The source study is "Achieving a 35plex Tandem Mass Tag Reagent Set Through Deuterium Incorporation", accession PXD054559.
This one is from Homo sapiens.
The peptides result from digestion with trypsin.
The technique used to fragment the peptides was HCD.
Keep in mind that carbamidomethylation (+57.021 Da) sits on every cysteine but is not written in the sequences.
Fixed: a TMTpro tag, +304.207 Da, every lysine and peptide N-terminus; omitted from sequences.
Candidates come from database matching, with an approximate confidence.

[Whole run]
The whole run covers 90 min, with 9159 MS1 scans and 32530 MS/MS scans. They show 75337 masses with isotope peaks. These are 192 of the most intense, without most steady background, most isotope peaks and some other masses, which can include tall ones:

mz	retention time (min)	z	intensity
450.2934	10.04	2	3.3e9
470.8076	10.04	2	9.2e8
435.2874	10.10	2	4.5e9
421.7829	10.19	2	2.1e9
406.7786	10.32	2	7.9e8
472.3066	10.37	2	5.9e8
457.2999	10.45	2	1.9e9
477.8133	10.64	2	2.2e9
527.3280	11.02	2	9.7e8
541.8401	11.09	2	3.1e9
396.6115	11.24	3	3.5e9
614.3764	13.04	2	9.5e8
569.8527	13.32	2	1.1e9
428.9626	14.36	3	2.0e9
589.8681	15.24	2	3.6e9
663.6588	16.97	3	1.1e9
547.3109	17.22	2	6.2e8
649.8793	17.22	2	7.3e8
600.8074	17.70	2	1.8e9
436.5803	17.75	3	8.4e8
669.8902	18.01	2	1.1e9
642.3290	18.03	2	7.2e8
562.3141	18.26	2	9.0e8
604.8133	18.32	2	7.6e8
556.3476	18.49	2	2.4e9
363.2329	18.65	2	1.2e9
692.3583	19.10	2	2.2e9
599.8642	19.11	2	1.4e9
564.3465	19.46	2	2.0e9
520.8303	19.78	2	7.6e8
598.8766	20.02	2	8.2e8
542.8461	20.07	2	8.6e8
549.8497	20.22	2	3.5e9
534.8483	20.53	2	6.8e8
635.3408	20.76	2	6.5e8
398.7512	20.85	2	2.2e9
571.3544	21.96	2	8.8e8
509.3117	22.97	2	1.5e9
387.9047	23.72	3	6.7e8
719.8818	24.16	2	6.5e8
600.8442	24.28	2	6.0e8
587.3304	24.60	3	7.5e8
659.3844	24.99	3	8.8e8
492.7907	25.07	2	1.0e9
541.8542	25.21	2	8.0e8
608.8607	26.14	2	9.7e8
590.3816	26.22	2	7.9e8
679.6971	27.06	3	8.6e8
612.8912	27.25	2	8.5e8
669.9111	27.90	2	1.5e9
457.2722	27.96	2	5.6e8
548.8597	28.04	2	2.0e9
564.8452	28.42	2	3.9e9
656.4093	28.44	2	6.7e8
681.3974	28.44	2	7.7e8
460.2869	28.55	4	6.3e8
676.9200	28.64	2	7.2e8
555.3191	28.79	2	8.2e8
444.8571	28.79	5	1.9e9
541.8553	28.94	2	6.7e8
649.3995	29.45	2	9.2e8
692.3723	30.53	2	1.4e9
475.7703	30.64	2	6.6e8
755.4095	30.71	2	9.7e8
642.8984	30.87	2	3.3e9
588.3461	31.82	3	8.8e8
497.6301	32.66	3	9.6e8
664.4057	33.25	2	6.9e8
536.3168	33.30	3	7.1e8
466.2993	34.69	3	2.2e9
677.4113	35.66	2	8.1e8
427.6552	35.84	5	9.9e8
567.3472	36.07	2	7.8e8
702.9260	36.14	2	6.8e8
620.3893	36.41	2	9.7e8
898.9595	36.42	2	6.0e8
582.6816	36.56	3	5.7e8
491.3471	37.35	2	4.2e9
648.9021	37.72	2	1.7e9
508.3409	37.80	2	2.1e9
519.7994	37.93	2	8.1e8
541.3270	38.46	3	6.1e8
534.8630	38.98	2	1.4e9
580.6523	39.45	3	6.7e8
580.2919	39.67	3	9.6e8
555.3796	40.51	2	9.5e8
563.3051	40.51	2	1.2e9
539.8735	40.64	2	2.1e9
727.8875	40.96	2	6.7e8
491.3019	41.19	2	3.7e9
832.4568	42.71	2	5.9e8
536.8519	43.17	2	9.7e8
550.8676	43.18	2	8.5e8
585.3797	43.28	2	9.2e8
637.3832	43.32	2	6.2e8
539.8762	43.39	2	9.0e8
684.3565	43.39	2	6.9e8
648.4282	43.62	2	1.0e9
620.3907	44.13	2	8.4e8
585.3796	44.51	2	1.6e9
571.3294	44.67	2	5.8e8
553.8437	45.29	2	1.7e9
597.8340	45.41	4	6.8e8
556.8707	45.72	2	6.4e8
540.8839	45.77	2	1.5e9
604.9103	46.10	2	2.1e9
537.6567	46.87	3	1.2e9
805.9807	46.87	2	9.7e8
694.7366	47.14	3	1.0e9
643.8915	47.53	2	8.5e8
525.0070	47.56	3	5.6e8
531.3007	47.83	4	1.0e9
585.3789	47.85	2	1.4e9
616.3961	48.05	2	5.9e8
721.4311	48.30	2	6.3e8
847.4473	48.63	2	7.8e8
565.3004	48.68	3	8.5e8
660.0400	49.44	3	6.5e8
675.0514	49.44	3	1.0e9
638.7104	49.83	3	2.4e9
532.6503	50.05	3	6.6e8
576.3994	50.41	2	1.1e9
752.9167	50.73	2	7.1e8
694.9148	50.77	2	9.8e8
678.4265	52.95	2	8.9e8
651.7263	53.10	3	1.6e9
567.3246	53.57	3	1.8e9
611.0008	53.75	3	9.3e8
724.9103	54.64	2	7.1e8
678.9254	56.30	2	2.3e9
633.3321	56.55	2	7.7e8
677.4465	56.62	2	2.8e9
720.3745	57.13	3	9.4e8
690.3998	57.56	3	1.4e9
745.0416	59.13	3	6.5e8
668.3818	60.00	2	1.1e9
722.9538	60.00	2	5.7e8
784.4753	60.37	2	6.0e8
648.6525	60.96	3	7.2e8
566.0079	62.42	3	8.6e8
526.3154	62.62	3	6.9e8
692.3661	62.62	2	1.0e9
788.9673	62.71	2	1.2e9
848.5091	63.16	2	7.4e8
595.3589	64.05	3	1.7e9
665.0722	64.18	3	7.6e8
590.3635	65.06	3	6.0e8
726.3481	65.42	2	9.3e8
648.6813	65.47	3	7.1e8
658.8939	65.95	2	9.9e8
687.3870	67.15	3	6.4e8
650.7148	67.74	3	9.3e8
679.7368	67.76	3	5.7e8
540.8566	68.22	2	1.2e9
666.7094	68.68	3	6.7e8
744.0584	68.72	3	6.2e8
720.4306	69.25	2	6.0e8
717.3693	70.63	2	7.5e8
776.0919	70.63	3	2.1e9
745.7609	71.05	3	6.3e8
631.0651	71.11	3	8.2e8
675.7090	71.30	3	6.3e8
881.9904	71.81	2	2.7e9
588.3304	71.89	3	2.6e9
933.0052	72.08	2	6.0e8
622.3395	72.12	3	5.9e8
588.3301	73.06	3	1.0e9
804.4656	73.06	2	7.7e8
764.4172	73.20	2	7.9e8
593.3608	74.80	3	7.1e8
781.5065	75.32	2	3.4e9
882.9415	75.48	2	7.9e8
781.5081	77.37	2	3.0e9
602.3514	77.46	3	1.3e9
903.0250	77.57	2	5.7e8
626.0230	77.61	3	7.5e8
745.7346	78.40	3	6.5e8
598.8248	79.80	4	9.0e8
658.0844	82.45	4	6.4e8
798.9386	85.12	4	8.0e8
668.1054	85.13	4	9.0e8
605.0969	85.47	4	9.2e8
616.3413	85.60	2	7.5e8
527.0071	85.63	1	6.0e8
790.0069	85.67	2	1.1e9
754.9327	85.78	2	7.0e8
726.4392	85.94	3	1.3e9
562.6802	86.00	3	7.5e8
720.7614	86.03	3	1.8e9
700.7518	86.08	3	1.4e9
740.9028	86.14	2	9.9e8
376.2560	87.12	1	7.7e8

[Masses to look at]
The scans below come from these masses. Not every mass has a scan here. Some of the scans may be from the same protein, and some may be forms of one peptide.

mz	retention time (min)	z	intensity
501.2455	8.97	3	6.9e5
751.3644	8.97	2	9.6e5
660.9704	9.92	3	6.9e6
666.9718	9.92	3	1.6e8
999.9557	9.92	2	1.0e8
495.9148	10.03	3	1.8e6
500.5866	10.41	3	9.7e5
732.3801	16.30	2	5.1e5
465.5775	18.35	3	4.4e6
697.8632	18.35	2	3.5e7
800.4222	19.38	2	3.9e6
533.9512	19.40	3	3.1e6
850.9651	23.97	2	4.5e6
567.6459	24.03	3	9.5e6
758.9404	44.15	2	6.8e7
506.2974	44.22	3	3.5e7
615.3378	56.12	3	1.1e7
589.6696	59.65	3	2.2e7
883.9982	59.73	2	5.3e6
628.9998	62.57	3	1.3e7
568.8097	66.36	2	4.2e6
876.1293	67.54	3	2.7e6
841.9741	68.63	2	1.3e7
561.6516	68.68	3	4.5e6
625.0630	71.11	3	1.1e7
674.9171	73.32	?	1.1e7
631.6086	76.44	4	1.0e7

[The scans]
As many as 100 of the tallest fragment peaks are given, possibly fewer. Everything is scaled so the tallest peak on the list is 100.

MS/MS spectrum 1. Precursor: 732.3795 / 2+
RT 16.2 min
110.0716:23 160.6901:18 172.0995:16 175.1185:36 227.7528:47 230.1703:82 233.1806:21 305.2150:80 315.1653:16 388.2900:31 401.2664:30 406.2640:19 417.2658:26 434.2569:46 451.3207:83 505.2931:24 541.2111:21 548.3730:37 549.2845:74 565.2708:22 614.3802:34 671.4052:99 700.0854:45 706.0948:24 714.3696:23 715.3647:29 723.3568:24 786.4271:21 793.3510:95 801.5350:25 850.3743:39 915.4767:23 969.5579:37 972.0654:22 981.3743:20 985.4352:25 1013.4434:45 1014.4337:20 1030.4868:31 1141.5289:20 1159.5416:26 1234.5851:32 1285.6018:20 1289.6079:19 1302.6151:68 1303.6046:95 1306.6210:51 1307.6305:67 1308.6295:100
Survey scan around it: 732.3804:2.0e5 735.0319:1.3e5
Peptide call: EDEDGYK (99%)
Fragment ions: y3 = 671.4052 | b4 = 793.3510 | y1 = 451.3207 | intact tag = 305.2150 | b2 = 549.2845 | b1 = 434.2569 | b6 = 1013.4434 | b5 = 850.3743 | y2 = 614.3802 | y6 = 1030.4868 | y5 = 915.4767 | y4 = 786.4271 | a1 = 406.2640

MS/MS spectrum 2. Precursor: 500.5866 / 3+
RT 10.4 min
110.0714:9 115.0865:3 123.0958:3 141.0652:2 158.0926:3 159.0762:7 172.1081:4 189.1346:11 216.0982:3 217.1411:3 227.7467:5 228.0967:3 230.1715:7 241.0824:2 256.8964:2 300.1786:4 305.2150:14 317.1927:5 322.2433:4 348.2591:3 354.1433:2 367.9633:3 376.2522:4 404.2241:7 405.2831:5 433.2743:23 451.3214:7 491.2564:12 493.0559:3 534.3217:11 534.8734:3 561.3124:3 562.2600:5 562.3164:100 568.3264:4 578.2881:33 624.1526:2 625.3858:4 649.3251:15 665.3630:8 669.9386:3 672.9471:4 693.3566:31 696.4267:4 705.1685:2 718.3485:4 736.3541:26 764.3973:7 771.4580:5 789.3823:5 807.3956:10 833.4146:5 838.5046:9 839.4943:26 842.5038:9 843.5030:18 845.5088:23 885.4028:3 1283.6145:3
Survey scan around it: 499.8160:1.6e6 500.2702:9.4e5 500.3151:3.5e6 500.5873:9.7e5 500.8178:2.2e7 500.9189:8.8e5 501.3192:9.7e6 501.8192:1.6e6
Peptide call: QEMASASSSQR(me) (90%)
Fragment ions: b2 = 562.3164 | y5 = 578.2881 | b3 = 693.3566 | y7 = 736.3541 | b1 = 433.2743 | y6 = 649.3251 | intact tag = 305.2150 | y4 = 491.2564 | a2 = 534.3217 | y1 = 189.1346 | y8 = 807.3956 | a3 = 665.3630 | b4 = 764.3973 | y3 = 404.2241 | int(AS) = 159.0762 | y2 = 317.1927 | b5-18 = 833.4146 | y8-18 = 789.3823 | y7-18 = 718.3485 | y1-17 = 172.1081 | int(SQ) = 216.0982 | int(AS-18) = 141.0652

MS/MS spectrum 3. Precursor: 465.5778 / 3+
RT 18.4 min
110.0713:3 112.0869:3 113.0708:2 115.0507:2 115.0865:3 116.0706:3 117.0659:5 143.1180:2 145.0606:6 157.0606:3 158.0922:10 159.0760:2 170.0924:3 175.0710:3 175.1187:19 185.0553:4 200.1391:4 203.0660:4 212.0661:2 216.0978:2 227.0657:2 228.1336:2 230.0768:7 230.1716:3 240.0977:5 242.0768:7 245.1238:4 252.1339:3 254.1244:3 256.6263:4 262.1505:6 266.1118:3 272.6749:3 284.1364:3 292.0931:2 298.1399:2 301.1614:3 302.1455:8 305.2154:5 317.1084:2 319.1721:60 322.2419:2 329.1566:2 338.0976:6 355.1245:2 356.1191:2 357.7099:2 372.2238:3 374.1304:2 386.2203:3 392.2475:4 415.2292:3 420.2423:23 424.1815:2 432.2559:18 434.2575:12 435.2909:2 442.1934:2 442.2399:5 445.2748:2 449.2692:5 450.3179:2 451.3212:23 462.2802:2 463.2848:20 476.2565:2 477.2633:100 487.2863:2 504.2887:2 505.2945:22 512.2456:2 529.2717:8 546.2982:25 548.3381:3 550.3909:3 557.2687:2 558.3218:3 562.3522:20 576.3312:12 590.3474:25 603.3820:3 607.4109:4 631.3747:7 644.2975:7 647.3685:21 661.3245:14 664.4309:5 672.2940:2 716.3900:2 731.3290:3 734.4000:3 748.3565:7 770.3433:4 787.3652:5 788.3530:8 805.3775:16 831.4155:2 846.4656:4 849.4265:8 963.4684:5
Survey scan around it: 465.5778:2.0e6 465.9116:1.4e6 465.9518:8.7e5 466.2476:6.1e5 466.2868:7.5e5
Peptide call: DGLGSDNIGSR (99%)
Fragment ions: b2 = 477.2633 | y3 = 319.1721 | y5 = 546.2982 | b3 = 590.3474 | b1 = 420.2423 | b4 = 647.3685 | a3 = 562.3522 | y1 = 175.1187 | y4 = 432.2559 | y8 = 805.3775 | y6 = 661.3245 | y1-17 = 158.0922 | b6 = 849.4265 | y5-17 = 529.2717 | y8-17 = 788.3530 | y3-17 = 302.1455 | y7 = 748.3565 | y6-17 = 644.2975 | int(DN) = 230.0768 | y2 = 262.1505 | int(GS) = 145.0606 | b7 = 963.4684 | int(GS-28) = 117.0659 | a2 = 449.2692 | intact tag = 305.2154 | y8-18 = 787.3652 | int(NI-28) = 200.1391 | y2-17 = 245.1238 | a1 = 392.2475 | int(SD-18) = 185.0553 | int(SD) = 203.0660 | immonium R-17 = 112.0869 | y3-18 = 301.1614 | y7-17 = 731.3290 | b5 = 734.4000 | int(SD-28) = 175.0710 | y4-17 = 415.2292 | int(SDN) = 317.1084 | b5-18 = 716.3900 | int(NI) = 228.1336 | int(GSDN) = 374.1304 | b6-18 = 831.4155

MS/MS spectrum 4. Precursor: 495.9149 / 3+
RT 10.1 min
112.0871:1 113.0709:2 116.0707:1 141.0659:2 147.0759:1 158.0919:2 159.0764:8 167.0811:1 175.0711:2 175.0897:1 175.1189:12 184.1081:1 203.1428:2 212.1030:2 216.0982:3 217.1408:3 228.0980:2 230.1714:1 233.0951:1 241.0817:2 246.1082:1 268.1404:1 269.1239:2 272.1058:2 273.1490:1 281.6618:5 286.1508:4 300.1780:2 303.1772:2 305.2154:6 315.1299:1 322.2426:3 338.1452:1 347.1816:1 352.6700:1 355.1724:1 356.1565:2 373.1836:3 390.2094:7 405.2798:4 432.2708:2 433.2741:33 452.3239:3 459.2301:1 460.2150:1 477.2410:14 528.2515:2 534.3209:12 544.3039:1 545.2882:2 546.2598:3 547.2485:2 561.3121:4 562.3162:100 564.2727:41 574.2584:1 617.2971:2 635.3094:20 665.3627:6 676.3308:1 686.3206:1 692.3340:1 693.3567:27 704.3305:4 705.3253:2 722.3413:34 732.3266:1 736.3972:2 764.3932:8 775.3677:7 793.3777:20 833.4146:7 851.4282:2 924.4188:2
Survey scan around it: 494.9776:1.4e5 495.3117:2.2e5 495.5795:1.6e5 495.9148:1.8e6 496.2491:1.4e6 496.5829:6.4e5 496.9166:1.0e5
Relative to scan 2, the neutral mass is about 14.02 Da lighter. Recurring here: that scan's b1, b2, b3 and b4. Moved by the same mass: scan 2's y1 to 175.1189, y2 to 303.1772, y3 to 390.2094, y4 to 477.2410, y5 to 564.2727.
Peptide call: QEMASASSSQR (99%)
Fragment ions: b2 = 562.3162 | y5 = 564.2727 | y7 = 722.3413 | b1 = 433.2741 | b3 = 693.3567 | y8 = 793.3777 | y6 = 635.3094 | y4 = 477.2410 | y1 = 175.1189 | a2 = 534.3209 | int(AS) = 159.0764 | b4 = 764.3932 | y8-18 = 775.3677 | b5-18 = 833.4146 | y3 = 390.2094 | a3 = 665.3627 | intact tag = 305.2154 | y2-17 = 286.1508 | y7-18 = 704.3305 | a1 = 405.2798 | y5-18 = 546.2598 | y3-17 = 373.1836 | int(SQ) = 216.0982 | y6-18 = 617.2971 | y2 = 303.1772 | y1-17 = 158.0919 | int(AS-18) = 141.0659 | int(SS) = 175.0711 | int(SAS-18) = 228.0980 | a4 = 736.3972 | y5-17 = 547.2485 | b2-17 = 545.2882 | b5 = 851.4282 | y9 = 924.4188 | immonium R-17 = 112.0871 | int(SAS) = 246.1082 | int(SS-28) = 147.0759 | b3-17 = 676.3308 | y4-17 = 460.2150 | y7-18^2 = 352.6700 | y4-18 = 459.2301 | b2-18 = 544.3039

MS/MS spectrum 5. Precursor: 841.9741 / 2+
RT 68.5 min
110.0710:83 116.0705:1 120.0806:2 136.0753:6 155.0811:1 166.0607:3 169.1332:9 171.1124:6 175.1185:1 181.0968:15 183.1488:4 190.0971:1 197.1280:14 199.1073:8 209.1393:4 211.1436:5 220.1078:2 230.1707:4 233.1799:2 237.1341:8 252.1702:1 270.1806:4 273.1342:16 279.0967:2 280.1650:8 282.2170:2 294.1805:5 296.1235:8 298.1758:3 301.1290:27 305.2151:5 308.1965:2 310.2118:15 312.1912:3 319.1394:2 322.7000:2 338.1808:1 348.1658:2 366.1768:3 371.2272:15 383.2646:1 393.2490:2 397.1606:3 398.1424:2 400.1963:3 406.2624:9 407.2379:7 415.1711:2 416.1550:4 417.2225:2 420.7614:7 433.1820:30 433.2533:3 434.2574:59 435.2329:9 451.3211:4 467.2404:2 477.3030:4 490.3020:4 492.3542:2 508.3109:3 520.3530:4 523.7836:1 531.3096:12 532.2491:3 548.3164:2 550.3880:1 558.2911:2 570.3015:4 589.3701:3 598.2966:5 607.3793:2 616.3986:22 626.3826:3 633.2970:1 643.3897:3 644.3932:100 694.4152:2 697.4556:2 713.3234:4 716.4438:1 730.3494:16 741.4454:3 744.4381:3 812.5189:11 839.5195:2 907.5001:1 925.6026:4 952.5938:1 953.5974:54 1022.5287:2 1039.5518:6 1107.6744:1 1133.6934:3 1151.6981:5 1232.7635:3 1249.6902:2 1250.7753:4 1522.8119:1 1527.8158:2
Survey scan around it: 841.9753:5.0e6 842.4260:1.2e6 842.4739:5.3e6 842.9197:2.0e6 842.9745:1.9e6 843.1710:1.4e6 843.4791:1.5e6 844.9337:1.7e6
Peptide call: EPIPVLPTVHYN (99%)
Fragment ions: b3 = 644.3932 | immonium H = 110.0710 | b1 = 434.2574 | b6 = 953.5974 | y3 = 433.1820 | int(HY) = 301.1290 | a3 = 616.3986 | y6 = 730.3494 | int(HY-28) = 273.1342 | int(PT-18) = 181.0968 | int(IPV) = 310.2118 | int(PV) = 197.1280 | b2 = 531.3096 | a1 = 406.2624 | int(PV-28) = 169.1332 | int(PTVH) = 435.2329 | int(PTV-18) = 280.1650 | int(PT) = 199.1073 | y2 = 296.1235 | int(VH) = 237.1341 | immonium Y = 136.0753 | y9 = 1039.5518 | int(PT-28) = 171.1124 | intact tag = 305.2151 | int(PTVHY) = 598.2966 | int(LPT-18) = 294.1805 | int(PI) = 211.1436 | b8 = 1151.6981 | a6 = 925.6026 | int(PI-28) = 183.1488 | int(VH-28) = 209.1393 | b9 = 1250.7753 | y3-17 = 416.1550 | y6-17 = 713.3234 | b4 = 741.4454 | y4 = 532.2491 | int(PTV) = 298.1758 | int(VHY) = 400.1963 | b8-18 = 1133.6934 | int(PVLPT) = 508.3109 | int(LPT) = 312.1912 | b3-18 = 626.3826 | b9-18 = 1232.7635 | b10^2 = 694.4152 | int(PVLPTV) = 607.3793 | y11 = 1249.6902 | y2-17 = 279.0967 | y3-18 = 415.1711 | int(PIP) = 308.1965 | y9-17 = 1022.5287 | y5 = 633.2970 | int(TVH) = 338.1808

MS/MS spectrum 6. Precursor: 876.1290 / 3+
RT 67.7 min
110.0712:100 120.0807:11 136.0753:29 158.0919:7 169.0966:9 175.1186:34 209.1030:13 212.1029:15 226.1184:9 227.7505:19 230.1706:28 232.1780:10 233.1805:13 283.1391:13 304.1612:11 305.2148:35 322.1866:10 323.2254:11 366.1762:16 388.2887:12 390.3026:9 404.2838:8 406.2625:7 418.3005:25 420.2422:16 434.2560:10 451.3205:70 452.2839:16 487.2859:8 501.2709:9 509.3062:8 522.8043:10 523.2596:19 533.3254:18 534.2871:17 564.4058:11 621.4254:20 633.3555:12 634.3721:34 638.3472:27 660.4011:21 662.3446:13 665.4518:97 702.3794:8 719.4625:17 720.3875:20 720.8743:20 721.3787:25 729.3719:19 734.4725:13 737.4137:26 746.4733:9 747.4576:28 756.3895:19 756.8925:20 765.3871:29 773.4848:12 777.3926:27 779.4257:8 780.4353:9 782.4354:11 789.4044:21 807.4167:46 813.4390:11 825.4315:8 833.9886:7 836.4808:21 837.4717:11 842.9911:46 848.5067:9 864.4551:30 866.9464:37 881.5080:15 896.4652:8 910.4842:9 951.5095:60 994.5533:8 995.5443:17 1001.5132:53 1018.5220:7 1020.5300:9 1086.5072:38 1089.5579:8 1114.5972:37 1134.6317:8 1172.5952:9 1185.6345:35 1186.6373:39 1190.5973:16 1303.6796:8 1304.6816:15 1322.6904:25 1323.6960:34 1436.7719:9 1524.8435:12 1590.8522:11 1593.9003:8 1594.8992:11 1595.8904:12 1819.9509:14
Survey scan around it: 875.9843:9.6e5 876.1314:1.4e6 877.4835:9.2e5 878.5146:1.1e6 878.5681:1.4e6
Peptide call: DNVSSPGGATIHALHVLESGGFR isolated at M+1 (99%)
Fragment ions: immonium H = 110.0712 | y9 = 1001.5132 | b5 = 807.4167 | y11 isotope = 1186.6373 | y10 = 1114.5972 | intact tag = 305.2148 | y11 = 1185.6345 | y1 = 175.1186 | y12 isotope = 1323.6960 | y8 = 864.4551 | y7 = 765.3871 | y12 = 1322.6904 | b12^2 isotope = 721.3787 | b5-18 = 789.4044 | b12^2 = 720.8743 | b13^2 isotope = 756.8925 | b4 = 720.3875 | y5 = 523.2596 | b13^2 = 756.3895 | b2 = 534.2871 | b1 = 420.2422 | b10 = 1190.5973 | int(PGG) = 212.1029 | y12-18 = 1304.6816 | int(PGGA) = 283.1391 | b3 = 633.3555 | immonium F = 120.0807 | y15-17 = 1590.8522 | y2 = 322.1866 | b10-18 = 1172.5952 | a5 isotope = 780.4353 | b4-18 = 702.3794 | b11 = 1303.6796 | a5 = 779.4257 | b9 = 1089.5579 | b8 = 1018.5220 | y1-17 = 158.0919

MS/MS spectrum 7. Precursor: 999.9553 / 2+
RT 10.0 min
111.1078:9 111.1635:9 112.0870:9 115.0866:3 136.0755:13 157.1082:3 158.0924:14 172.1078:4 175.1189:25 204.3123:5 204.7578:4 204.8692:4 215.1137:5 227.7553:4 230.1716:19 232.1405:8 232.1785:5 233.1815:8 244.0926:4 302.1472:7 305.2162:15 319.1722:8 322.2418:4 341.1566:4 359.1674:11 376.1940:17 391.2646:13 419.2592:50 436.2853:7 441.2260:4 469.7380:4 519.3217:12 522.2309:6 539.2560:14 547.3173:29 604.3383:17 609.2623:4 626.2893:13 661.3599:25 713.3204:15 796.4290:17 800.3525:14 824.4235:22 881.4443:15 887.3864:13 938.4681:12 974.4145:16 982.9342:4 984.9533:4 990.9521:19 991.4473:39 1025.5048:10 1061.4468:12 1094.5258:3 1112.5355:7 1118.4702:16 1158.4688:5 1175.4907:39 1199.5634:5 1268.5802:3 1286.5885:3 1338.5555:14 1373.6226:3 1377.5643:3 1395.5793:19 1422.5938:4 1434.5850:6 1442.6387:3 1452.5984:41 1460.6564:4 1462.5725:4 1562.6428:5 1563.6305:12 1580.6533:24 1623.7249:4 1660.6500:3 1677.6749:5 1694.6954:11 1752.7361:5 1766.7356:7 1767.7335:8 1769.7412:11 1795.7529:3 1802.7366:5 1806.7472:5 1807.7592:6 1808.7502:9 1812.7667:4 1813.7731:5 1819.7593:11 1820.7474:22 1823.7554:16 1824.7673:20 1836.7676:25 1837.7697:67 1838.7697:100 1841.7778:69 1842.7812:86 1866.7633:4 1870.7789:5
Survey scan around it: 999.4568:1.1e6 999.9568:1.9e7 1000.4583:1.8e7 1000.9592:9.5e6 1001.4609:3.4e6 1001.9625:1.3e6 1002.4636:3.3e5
Peptide call: NQGGYGGSSSSSSYGSGR (99%)
Fragment ions: b1 = 419.2592 | y16 = 1452.5984 | prec-17^2 = 991.4473 | y13 = 1175.4907 | b2 = 547.3173 | b4 = 661.3599 | y1 = 175.1189 | y17 = 1580.6533 | b5 = 824.4235 | y15 = 1395.5793 | prec-18^2 = 990.9521 | y4 = 376.1940 | b3 = 604.3383 | a5 = 796.4290 | y12 = 1118.4702 | y10 = 974.4145 | b6 = 881.4443 | intact tag = 305.2162 | y7 = 713.3204 | y8 = 800.3525 | y1-17 = 158.0924 | y14 = 1338.5555 | y5 = 539.2560 | y9 = 887.3864 | a1 = 391.2646 | y6 = 626.2893 | immonium Y = 136.0755 | a2 = 519.3217 | y11 = 1061.4468 | y17-17 = 1563.6305 | b7 = 938.4681 | y4-17 = 359.1674 | b8 = 1025.5048 | b17-17 isotope = 1808.7502 | immonium R-17 = 112.0870 | y3 = 319.1722 | y2 = 232.1405 | y3-17 = 302.1472 | b9 = 1112.5355 | y5-17 = 522.2309 | b17-17 = 1807.7592 | y16-18 = 1434.5850 | b10 = 1199.5634 | y2-17 = 215.1137 | y17-18 = 1562.6428 | y13-17 = 1158.4688 | y6-17 = 609.2623 | b13 = 1460.6564 | b14 = 1623.7249 | b12 = 1373.6226 | y1-18 = 157.1082 | b9-18 = 1094.5258 | y15-18 = 1377.5643 | b11-18 = 1268.5802 | b11 = 1286.5885 | b13-18 = 1442.6387

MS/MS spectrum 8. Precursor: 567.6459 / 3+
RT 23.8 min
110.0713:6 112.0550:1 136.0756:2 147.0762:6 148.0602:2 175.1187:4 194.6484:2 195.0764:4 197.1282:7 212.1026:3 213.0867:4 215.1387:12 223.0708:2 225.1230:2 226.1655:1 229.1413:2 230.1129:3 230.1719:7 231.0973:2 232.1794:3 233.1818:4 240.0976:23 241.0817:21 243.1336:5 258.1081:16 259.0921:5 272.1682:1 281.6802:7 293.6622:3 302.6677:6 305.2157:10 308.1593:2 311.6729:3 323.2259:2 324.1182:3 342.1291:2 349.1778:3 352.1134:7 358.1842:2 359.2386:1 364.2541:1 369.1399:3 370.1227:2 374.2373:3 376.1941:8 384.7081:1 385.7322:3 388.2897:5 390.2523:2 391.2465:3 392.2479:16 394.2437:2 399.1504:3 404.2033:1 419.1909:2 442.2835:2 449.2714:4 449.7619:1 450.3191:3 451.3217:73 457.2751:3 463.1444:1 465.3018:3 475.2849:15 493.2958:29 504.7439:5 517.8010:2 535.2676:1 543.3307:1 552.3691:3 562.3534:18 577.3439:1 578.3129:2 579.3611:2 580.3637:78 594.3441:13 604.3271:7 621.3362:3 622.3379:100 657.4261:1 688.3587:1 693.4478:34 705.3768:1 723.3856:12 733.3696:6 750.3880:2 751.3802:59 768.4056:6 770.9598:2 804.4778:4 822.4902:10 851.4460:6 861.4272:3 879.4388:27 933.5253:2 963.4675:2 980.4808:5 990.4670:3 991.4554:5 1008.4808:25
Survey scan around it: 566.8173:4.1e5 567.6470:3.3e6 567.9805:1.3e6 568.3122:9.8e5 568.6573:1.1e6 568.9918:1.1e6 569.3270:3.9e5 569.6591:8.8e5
Peptide call: STEEQELEK (99%)
Fragment ions: b3 = 622.3379 | y2 = 580.3637 | y1 = 451.3217 | b4 = 751.3802 | y3 = 693.4478 | b2 = 493.2958 | b5 = 879.4388 | b6 = 1008.4808 | int(EQ-18) = 240.0976 | int(EE-18) = 241.0817 | y2-18 = 562.3534 | b1 = 392.2479 | int(EQ) = 258.1081 | b2-18 = 475.2849 | a3 = 594.3441 | a4 = 723.3856 | int(EL-28) = 215.1387 | intact tag = 305.2157 | y4 = 822.4902 | y2-18^2 = 281.6802 | b3-18 = 604.3271 | a5 = 851.4460 | b4-18 = 733.3696 | int(EL) = 243.1336 | a6 = 980.4808 | int(EE) = 259.0921 | b6-17 = 991.4554 | int(TE-18) = 213.0867 | y4-18 = 804.4778 | a2 = 465.3018 | int(EQ-28) = 230.1129 | b5-18 = 861.4272 | b6-18 = 990.4670 | int(EL-18) = 225.1230 | int(TE) = 231.0973 | y5-17 = 933.5253 | y1^2 = 226.1655 | a1 = 364.2541

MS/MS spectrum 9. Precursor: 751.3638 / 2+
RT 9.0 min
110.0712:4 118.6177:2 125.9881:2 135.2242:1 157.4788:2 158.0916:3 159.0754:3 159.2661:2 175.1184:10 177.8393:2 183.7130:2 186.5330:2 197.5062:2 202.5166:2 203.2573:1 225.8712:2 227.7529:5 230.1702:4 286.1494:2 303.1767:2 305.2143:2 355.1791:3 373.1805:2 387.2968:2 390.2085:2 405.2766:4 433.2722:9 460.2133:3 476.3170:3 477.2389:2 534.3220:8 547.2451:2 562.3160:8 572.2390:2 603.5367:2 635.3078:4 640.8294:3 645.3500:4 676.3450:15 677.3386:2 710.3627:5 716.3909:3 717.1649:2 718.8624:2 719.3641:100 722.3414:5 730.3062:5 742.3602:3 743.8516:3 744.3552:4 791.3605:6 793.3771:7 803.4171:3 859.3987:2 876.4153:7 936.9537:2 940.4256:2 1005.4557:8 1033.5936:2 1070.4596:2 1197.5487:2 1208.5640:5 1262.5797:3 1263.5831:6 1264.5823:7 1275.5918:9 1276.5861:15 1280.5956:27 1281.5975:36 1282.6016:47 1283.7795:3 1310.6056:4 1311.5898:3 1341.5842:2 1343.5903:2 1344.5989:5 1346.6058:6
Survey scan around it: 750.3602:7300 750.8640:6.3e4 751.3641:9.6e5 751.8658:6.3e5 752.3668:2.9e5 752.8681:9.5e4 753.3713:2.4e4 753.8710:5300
Compared with scan 4, the neutral mass is about 15.99 Da heavier. Recurring here: scan 4's b2, y1, y2, y3, y4, y6, y7 and y8.
Peptide call: QEM(ox)ASASSSQR (99%)
Fragment ions: prec-64^2 = 719.3641 | y1 = 175.1184 | b1 = 433.2722 | y10-64 = 1005.4557 | a2 = 534.3220 | b2 = 562.3160 | y9-64 = 876.4153 | y8 = 793.3771 | y7 = 722.3414 | a1 = 405.2766 | y6 = 635.3078 | b3-64 = 645.3500 | y1-17 = 158.0916 | b4-64 = 716.3909 | y4-17 = 460.2133 | b5-64 = 803.4171 | prec-18^2 = 742.3602 | y4 = 477.2389 | intact tag = 305.2143 | y5-17 = 547.2451 | y2-17 = 286.1494 | y3 = 390.2085 | y2 = 303.1767 | y3-17 = 373.1805

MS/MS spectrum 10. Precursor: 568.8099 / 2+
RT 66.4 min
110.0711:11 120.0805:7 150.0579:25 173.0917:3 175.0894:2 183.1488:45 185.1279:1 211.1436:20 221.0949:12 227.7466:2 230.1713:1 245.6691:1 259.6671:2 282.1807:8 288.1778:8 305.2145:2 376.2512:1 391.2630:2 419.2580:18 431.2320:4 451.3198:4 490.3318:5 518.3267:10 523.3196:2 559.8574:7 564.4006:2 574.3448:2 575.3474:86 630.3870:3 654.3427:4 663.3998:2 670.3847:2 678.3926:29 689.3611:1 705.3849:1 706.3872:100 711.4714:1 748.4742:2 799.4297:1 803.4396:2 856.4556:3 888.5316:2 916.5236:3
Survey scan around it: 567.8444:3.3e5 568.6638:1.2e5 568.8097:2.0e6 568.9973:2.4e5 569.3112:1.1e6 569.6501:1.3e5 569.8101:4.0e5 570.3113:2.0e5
Peptide call: NVGMPIAM (99%)
Fragment ions: b4 = 706.3872 | b3 = 575.3474 | int(PI-28) = 183.1488 | a4 = 678.3926 | y1 = 150.0579 | int(PI) = 211.1436 | b1 = 419.2580 | y2 = 221.0949 | b2 = 518.3267 | int(PIA) = 282.1807 | a2 = 490.3318 | y4 = 431.2320 | b6 = 916.5236 | intact tag = 305.2145 | a6 = 888.5316 | b5 = 803.4396 | a1 = 391.2630 | int(IA) = 185.1279 | b4-17 = 689.3611

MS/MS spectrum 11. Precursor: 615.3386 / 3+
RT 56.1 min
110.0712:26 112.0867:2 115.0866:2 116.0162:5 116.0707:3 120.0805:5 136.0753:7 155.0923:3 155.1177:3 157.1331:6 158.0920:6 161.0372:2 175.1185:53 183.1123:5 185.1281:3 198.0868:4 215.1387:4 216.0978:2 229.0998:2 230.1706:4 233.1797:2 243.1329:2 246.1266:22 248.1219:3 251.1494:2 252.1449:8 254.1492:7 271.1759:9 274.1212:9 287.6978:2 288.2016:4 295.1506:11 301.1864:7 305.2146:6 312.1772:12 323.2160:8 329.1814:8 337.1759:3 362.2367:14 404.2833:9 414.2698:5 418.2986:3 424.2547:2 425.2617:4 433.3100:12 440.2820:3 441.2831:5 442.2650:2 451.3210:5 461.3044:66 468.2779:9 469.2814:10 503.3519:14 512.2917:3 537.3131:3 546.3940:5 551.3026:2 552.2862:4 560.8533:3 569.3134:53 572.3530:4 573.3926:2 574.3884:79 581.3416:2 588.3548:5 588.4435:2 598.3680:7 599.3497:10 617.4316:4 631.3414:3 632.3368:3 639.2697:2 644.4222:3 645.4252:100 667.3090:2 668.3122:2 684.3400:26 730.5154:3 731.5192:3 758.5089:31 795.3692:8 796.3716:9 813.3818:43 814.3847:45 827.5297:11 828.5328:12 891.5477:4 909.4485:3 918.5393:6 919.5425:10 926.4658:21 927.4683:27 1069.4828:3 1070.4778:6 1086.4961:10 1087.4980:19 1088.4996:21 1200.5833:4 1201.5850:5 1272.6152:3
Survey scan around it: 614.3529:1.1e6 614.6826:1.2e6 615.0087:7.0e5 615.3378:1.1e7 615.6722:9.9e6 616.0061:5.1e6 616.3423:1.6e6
Peptide call: GVIALCIEDGSIHR (99%)
Fragment ions: b4 = 645.4252 | b3 = 574.3884 | b2 = 461.3044 | y1 = 175.1185 | y5 = 569.3134 | y7 isotope = 814.3847 | y7 = 813.3818 | b5 = 758.5089 | y6 = 684.3400 | immonium H = 110.0712 | int(LC-28) = 246.1266 | y8 = 926.4658 | b1 = 362.2367 | a2 = 433.3100 | y2 = 312.1772 | y2-17 = 295.1506 | y9 = 1086.4961 | int(LC) = 274.1212 | y7-18 = 795.3692 | y1-17 = 158.0920 | intact tag = 305.2146 | b6 = 918.5393 | int(IA-28) = 157.1331 | a3 = 546.3940 | a4 = 617.4316 | y3 = 425.2617 | int(IE-28) = 215.1387 | y5-17 = 552.2862 | y4 = 512.2917 | y8-17 = 909.4485 | a5 = 730.5154 | int(IA) = 185.1281 | immonium R-17 = 112.0867 | y6-17 = 667.3090 | int(IE) = 243.1329 | y5-18 = 551.3026 | int(IH) = 251.1494

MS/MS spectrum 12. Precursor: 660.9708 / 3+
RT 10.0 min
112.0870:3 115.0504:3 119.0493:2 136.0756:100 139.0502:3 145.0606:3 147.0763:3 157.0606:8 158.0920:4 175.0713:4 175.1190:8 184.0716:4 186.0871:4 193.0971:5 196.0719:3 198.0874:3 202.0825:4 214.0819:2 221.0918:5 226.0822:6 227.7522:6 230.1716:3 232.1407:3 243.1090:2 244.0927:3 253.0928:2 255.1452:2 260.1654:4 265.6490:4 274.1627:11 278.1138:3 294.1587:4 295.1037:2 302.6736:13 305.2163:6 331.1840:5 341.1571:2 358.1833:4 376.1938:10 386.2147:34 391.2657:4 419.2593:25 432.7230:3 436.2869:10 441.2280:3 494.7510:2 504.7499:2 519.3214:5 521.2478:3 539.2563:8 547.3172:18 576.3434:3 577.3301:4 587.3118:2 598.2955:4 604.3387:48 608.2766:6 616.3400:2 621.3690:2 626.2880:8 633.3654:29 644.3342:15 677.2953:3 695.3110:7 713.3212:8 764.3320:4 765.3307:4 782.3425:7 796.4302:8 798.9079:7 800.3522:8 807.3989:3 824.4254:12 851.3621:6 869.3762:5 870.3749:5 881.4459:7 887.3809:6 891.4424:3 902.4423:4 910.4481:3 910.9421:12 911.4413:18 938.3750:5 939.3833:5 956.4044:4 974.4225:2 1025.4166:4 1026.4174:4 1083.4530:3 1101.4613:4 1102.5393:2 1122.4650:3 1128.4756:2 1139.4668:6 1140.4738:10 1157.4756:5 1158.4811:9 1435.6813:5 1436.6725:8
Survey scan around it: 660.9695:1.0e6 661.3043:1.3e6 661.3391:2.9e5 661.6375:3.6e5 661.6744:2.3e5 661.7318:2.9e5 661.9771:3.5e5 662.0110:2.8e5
Peptide call: NQGGYGGSSSS(-h2o)SSYGSGR (25%); else NQGGYGGSSS(-h2o)SSSYGSGR (15%); else NQGGYGGSSSSS(-h2o)SYGSGR (15%); else NQGGYGGSS(-h2o)SSSSYGSGR (10%)
The doubt is over which residue is modified.
Fragment ions (top candidate): immonium Y = 136.0756 | b3 = 604.3387 | b1 = 419.2593 | b2 = 547.3172 | b4-17 = 644.3342 | b5 = 824.4254 | y4 = 376.1938 | a5 = 796.4302 | y6 = 626.2880 | y7 = 713.3212 | y5 = 539.2563 | y1 = 175.1190 | int(SS(-h2o)) = 157.0606 | y8 = 782.3425 | y7-18 = 695.3110 | b6 = 881.4459 | y9-18 = 851.3621 | intact tag = 305.2163 | y13-18 = 1139.4668 | y6-18 = 608.2766 | int(SSS(-h2o)-18) = 226.0822 | a2 = 519.3214 | y9 isotope = 870.3749 | y13 = 1157.4756 | int(GY-28) = 193.0971 | y9 = 869.3762 | int(GY) = 221.0918 | y10-17 = 939.3833 | y10 = 956.4044 | y4-18 = 358.1833 | int(GGS) = 202.0825 | y11-17 = 1026.4174 | int(GGS-18) = 184.0716 | y8-18 = 764.3320 | y1-17 = 158.0920 | a1 = 391.2657 | int(SS) = 175.0713 | int(QG) = 186.0871 | y11-18 = 1025.4166 | int(SS-28) = 147.0763 | y2 = 232.1407 | int(GG) = 115.0504 | a3 = 576.3434 | b5-17 = 807.3989 | int(SSS(-h2o)) = 244.0927 | int(GGY) = 278.1138 | y5-18 = 521.2478 | immonium R-17 = 112.0870 | int(SS(-h2o)-18) = 139.0502 | int(GS) = 145.0606 | b3-17 = 587.3118 | int(QGG) = 243.1090

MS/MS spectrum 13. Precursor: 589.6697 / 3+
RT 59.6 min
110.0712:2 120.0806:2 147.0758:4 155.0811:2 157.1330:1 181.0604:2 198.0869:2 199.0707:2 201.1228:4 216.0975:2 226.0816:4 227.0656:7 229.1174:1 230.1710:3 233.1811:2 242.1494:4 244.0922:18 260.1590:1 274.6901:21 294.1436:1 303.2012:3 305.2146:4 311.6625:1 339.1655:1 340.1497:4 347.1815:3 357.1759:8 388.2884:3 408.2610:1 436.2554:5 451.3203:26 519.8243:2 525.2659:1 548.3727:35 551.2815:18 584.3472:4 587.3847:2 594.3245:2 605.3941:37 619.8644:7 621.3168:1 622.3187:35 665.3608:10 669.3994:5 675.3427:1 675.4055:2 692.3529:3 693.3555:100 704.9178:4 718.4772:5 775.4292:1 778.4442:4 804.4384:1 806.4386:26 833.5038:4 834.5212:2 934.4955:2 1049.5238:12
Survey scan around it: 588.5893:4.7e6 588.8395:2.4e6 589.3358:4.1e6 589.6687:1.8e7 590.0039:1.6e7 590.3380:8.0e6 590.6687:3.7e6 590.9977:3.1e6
Peptide call: MDAAIQDLGPK (99%)
Fragment ions: b4 = 693.3555 | y3 = 605.3941 | y2 = 548.3727 | b3 = 622.3187 | b5 = 806.4386 | y1 = 451.3203 | y2^2 = 274.6901 | b2 = 551.2815 | int(QD) = 244.0922 | b7 = 1049.5238 | a4 = 665.3608 | int(IQD) = 357.1759 | y4 = 718.4772 | b1 = 436.2554 | y5 = 833.5038 | int(IQ) = 242.1494 | a5 = 778.4442 | int(DL-28) = 201.1228 | intact tag = 305.2146 | y3^2 = 303.2012 | b6 = 934.4955 | a3 = 594.3245 | int(QD-28) = 216.0975 | int(GP) = 155.0811 | y3-18 = 587.3847 | int(DL) = 229.1174 | b4-18 = 675.3427 | a1 = 408.2610

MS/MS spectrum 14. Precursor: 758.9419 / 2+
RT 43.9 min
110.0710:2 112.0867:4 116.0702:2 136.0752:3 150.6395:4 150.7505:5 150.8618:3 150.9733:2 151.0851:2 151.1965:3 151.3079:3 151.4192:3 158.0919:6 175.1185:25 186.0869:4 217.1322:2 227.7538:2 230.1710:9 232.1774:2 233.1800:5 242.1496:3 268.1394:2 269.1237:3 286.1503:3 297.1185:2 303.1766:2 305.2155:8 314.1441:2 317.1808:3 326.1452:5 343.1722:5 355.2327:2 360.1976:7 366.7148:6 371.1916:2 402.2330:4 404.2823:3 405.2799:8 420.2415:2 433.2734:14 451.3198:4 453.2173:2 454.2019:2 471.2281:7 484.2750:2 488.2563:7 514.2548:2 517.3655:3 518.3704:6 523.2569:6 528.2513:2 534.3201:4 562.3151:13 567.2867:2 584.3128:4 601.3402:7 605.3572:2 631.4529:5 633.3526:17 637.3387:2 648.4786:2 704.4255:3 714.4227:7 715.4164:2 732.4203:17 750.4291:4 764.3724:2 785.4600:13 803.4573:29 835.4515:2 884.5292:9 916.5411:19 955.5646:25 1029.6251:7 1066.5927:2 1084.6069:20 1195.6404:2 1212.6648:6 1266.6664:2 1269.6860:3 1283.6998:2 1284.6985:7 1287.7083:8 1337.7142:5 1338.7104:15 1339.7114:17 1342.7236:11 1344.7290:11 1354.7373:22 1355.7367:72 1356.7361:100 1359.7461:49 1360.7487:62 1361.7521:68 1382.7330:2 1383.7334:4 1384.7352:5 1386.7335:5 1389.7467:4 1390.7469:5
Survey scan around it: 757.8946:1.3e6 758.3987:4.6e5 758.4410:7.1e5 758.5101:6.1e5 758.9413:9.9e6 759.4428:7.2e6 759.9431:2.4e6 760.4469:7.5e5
Peptide call: QEAVALLQGQR (99%)
Fragment ions: b5 = 803.4573 | y1 = 175.1185 | y9 = 955.5646 | y10 = 1084.6069 | b6 = 916.5411 | b4 = 732.4203 | b3 = 633.3526 | b1 = 433.2734 | b2 = 562.3151 | y7 = 785.4600 | y8 = 884.5292 | intact tag = 305.2155 | a1 = 405.2799 | b7 = 1029.6251 | y4-17 = 471.2281 | y3 = 360.1976 | y5 = 601.3402 | y6 = 714.4227 | y4 = 488.2563 | y1-17 = 158.0919 | y3-17 = 343.1722 | prec-17^2 = 750.4291 | immonium R-17 = 112.0867 | a2 = 534.3201 | y5-17 = 584.3128 | int(AVA) = 242.1496 | a4 = 704.4255 | y2-17 = 286.1503 | y2 = 303.1766 | y10-18 = 1066.5927 | int(LLQ) = 355.2327 | int(EAVA) = 371.1916 | a3 = 605.3572 | int(QGQ) = 314.1441

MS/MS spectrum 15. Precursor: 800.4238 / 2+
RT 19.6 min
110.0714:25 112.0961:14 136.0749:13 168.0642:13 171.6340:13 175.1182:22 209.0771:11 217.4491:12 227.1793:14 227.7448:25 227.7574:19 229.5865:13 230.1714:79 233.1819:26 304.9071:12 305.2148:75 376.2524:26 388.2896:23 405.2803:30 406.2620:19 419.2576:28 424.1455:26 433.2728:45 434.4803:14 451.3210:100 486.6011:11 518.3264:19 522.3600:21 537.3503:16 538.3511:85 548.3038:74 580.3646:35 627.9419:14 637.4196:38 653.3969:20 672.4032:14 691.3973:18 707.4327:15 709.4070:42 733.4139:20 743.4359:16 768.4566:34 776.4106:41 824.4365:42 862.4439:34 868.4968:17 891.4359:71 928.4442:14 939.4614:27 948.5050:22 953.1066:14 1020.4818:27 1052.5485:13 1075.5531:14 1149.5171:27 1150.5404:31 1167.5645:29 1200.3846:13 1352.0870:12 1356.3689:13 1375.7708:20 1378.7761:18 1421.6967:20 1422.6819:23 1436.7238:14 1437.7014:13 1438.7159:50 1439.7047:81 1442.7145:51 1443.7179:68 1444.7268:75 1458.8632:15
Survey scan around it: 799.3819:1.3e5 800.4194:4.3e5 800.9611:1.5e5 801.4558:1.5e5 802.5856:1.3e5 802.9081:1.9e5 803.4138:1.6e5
Peptide call: QDLDDEEK (99%)
Fragment ions: y1 = 451.3210 | intact tag = 305.2148 | b2 = 548.3038 | b5 = 891.4359 | b1 = 433.2728 | y3 = 709.4070 | y4 = 824.4365 | b4 = 776.4106 | y2 = 580.3646 | y7-17 = 1150.5404 | a1 = 405.2803 | y7 = 1167.5645 | y5 = 939.4614 | b7 = 1149.5171 | b6 = 1020.4818 | y3-18 = 691.3973 | y6 = 1052.5485

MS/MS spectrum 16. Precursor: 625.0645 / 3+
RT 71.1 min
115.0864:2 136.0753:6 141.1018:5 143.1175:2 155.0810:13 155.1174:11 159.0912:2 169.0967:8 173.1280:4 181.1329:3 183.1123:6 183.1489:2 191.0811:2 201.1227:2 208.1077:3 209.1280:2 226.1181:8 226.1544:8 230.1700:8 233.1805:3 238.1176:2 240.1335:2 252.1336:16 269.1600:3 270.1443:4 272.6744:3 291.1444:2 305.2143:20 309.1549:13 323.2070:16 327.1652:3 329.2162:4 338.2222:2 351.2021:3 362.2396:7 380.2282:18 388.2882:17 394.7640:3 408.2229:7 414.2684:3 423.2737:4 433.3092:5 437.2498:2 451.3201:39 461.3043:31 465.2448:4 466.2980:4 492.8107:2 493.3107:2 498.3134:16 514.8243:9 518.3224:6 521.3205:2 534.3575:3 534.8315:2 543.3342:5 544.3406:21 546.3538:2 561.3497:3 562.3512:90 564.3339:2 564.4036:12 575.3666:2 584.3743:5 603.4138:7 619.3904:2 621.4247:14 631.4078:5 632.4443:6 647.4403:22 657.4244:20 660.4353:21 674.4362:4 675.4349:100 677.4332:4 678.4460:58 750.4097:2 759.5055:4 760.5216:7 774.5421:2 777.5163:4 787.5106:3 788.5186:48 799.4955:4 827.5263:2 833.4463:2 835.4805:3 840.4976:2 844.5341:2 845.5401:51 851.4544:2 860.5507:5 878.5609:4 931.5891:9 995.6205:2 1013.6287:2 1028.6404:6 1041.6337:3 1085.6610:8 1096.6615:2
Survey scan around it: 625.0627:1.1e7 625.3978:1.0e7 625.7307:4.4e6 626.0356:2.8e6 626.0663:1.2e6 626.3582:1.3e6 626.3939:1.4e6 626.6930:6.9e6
Peptide call: KYQGLE(-h2o)IK (90%)
Fragment ions: y3 = 675.4349 | y5 = 845.5401 | y4 = 788.5186 | y1 = 451.3201 | y3-18 = 657.4244 | intact tag = 305.2143 | y2 = 564.4036 | b3^2 = 514.8243 | b4 = 1085.6610 | b3 = 1028.6404 | immonium Y = 136.0753 | y1-18 = 433.3092 | b4^2 = 543.3342 | y5^2 = 423.2737 | y3-18^2 = 329.2162 | y5-18^2 = 414.2684 | y4^2 = 394.7640 | y3^2 = 338.2222 | prec-17^3 = 619.3904 | y5-18 = 827.5263

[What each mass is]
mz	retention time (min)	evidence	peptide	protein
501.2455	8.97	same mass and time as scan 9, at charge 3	QEM(ox)ASASSSQR	HNRNPA1 (or a close relative)
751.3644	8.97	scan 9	QEM(ox)ASASSSQR	HNRNPA1 (or a close relative)
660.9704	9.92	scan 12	NQGGYGGSSSS(-h2o)SSYGSGR (only a guess)	HNRNPA1 (or a close relative), if the peptide is right
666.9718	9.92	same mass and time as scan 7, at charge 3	NQGGYGGSSSSSSYGSGR	HNRNPA1 (or a close relative)
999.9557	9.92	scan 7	NQGGYGGSSSSSSYGSGR	HNRNPA1 (or a close relative)
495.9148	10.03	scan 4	QEMASASSSQR	HNRNPA1 (or a close relative)
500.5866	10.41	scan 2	QEMASASSSQR(me)	HNRNPA1 (or a close relative)
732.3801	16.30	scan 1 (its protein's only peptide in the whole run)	EDEDGYK	ZC3H10 (rests on one peptide)
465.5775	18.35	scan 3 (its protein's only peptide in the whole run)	DGLGSDNIGSR	RBM10 (rests on one peptide)
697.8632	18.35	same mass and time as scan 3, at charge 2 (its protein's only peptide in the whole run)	DGLGSDNIGSR	RBM10 (rests on one peptide)
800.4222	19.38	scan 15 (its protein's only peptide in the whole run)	QDLDDEEK	KIN (rests on one peptide)
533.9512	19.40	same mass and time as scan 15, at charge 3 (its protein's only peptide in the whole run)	QDLDDEEK	KIN (rests on one peptide)
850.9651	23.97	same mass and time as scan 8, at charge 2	STEEQELEK	TPX2
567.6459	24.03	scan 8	STEEQELEK	TPX2
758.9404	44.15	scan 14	QEAVALLQGQR	CRK
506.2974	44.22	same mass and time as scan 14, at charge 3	QEAVALLQGQR	CRK
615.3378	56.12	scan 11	GVIALCIEDGSIHR	SDHA
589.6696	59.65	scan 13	MDAAIQDLGPK	TBC1D24
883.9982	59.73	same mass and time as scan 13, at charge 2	MDAAIQDLGPK	TBC1D24
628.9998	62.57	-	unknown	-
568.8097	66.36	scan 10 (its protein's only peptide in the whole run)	NVGMPIAM	MTHFD2 (or a close relative) (rests on one peptide)
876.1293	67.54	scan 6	DNVSSPGGATIHALHVLESGGFR isolated at M+1	PYCR1
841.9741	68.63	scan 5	EPIPVLPTVHYN	SDHA
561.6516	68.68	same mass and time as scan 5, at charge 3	EPIPVLPTVHYN	SDHA
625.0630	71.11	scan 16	KYQGLE(-h2o)IK	TPX2
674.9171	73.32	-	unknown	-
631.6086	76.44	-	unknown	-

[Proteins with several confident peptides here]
- Scans 2, 4, 7 and 9: 2 peptides of Heterogeneous nuclear ribonucleoprotein A1 (HNRNPA1, P09651). These scans cover residues 184-194 and 353-370 of its 372 residues. Each could also come from a close relative. Scan 12 may belong here too.
- Scans 5 and 11: 2 peptides of Succinate dehydrogenase [ubiquinone] flavoprotein subunit, mitochondrial (SDHA, P31040). These scans cover residues 233-246 and 398-409 of its 664 residues.
- Scans 8 and 16: 2 peptides of Targeting protein for Xklp2 (TPX2, Q9ULW0). These scans cover residues 209-217 and 720-727 of its 747 residues.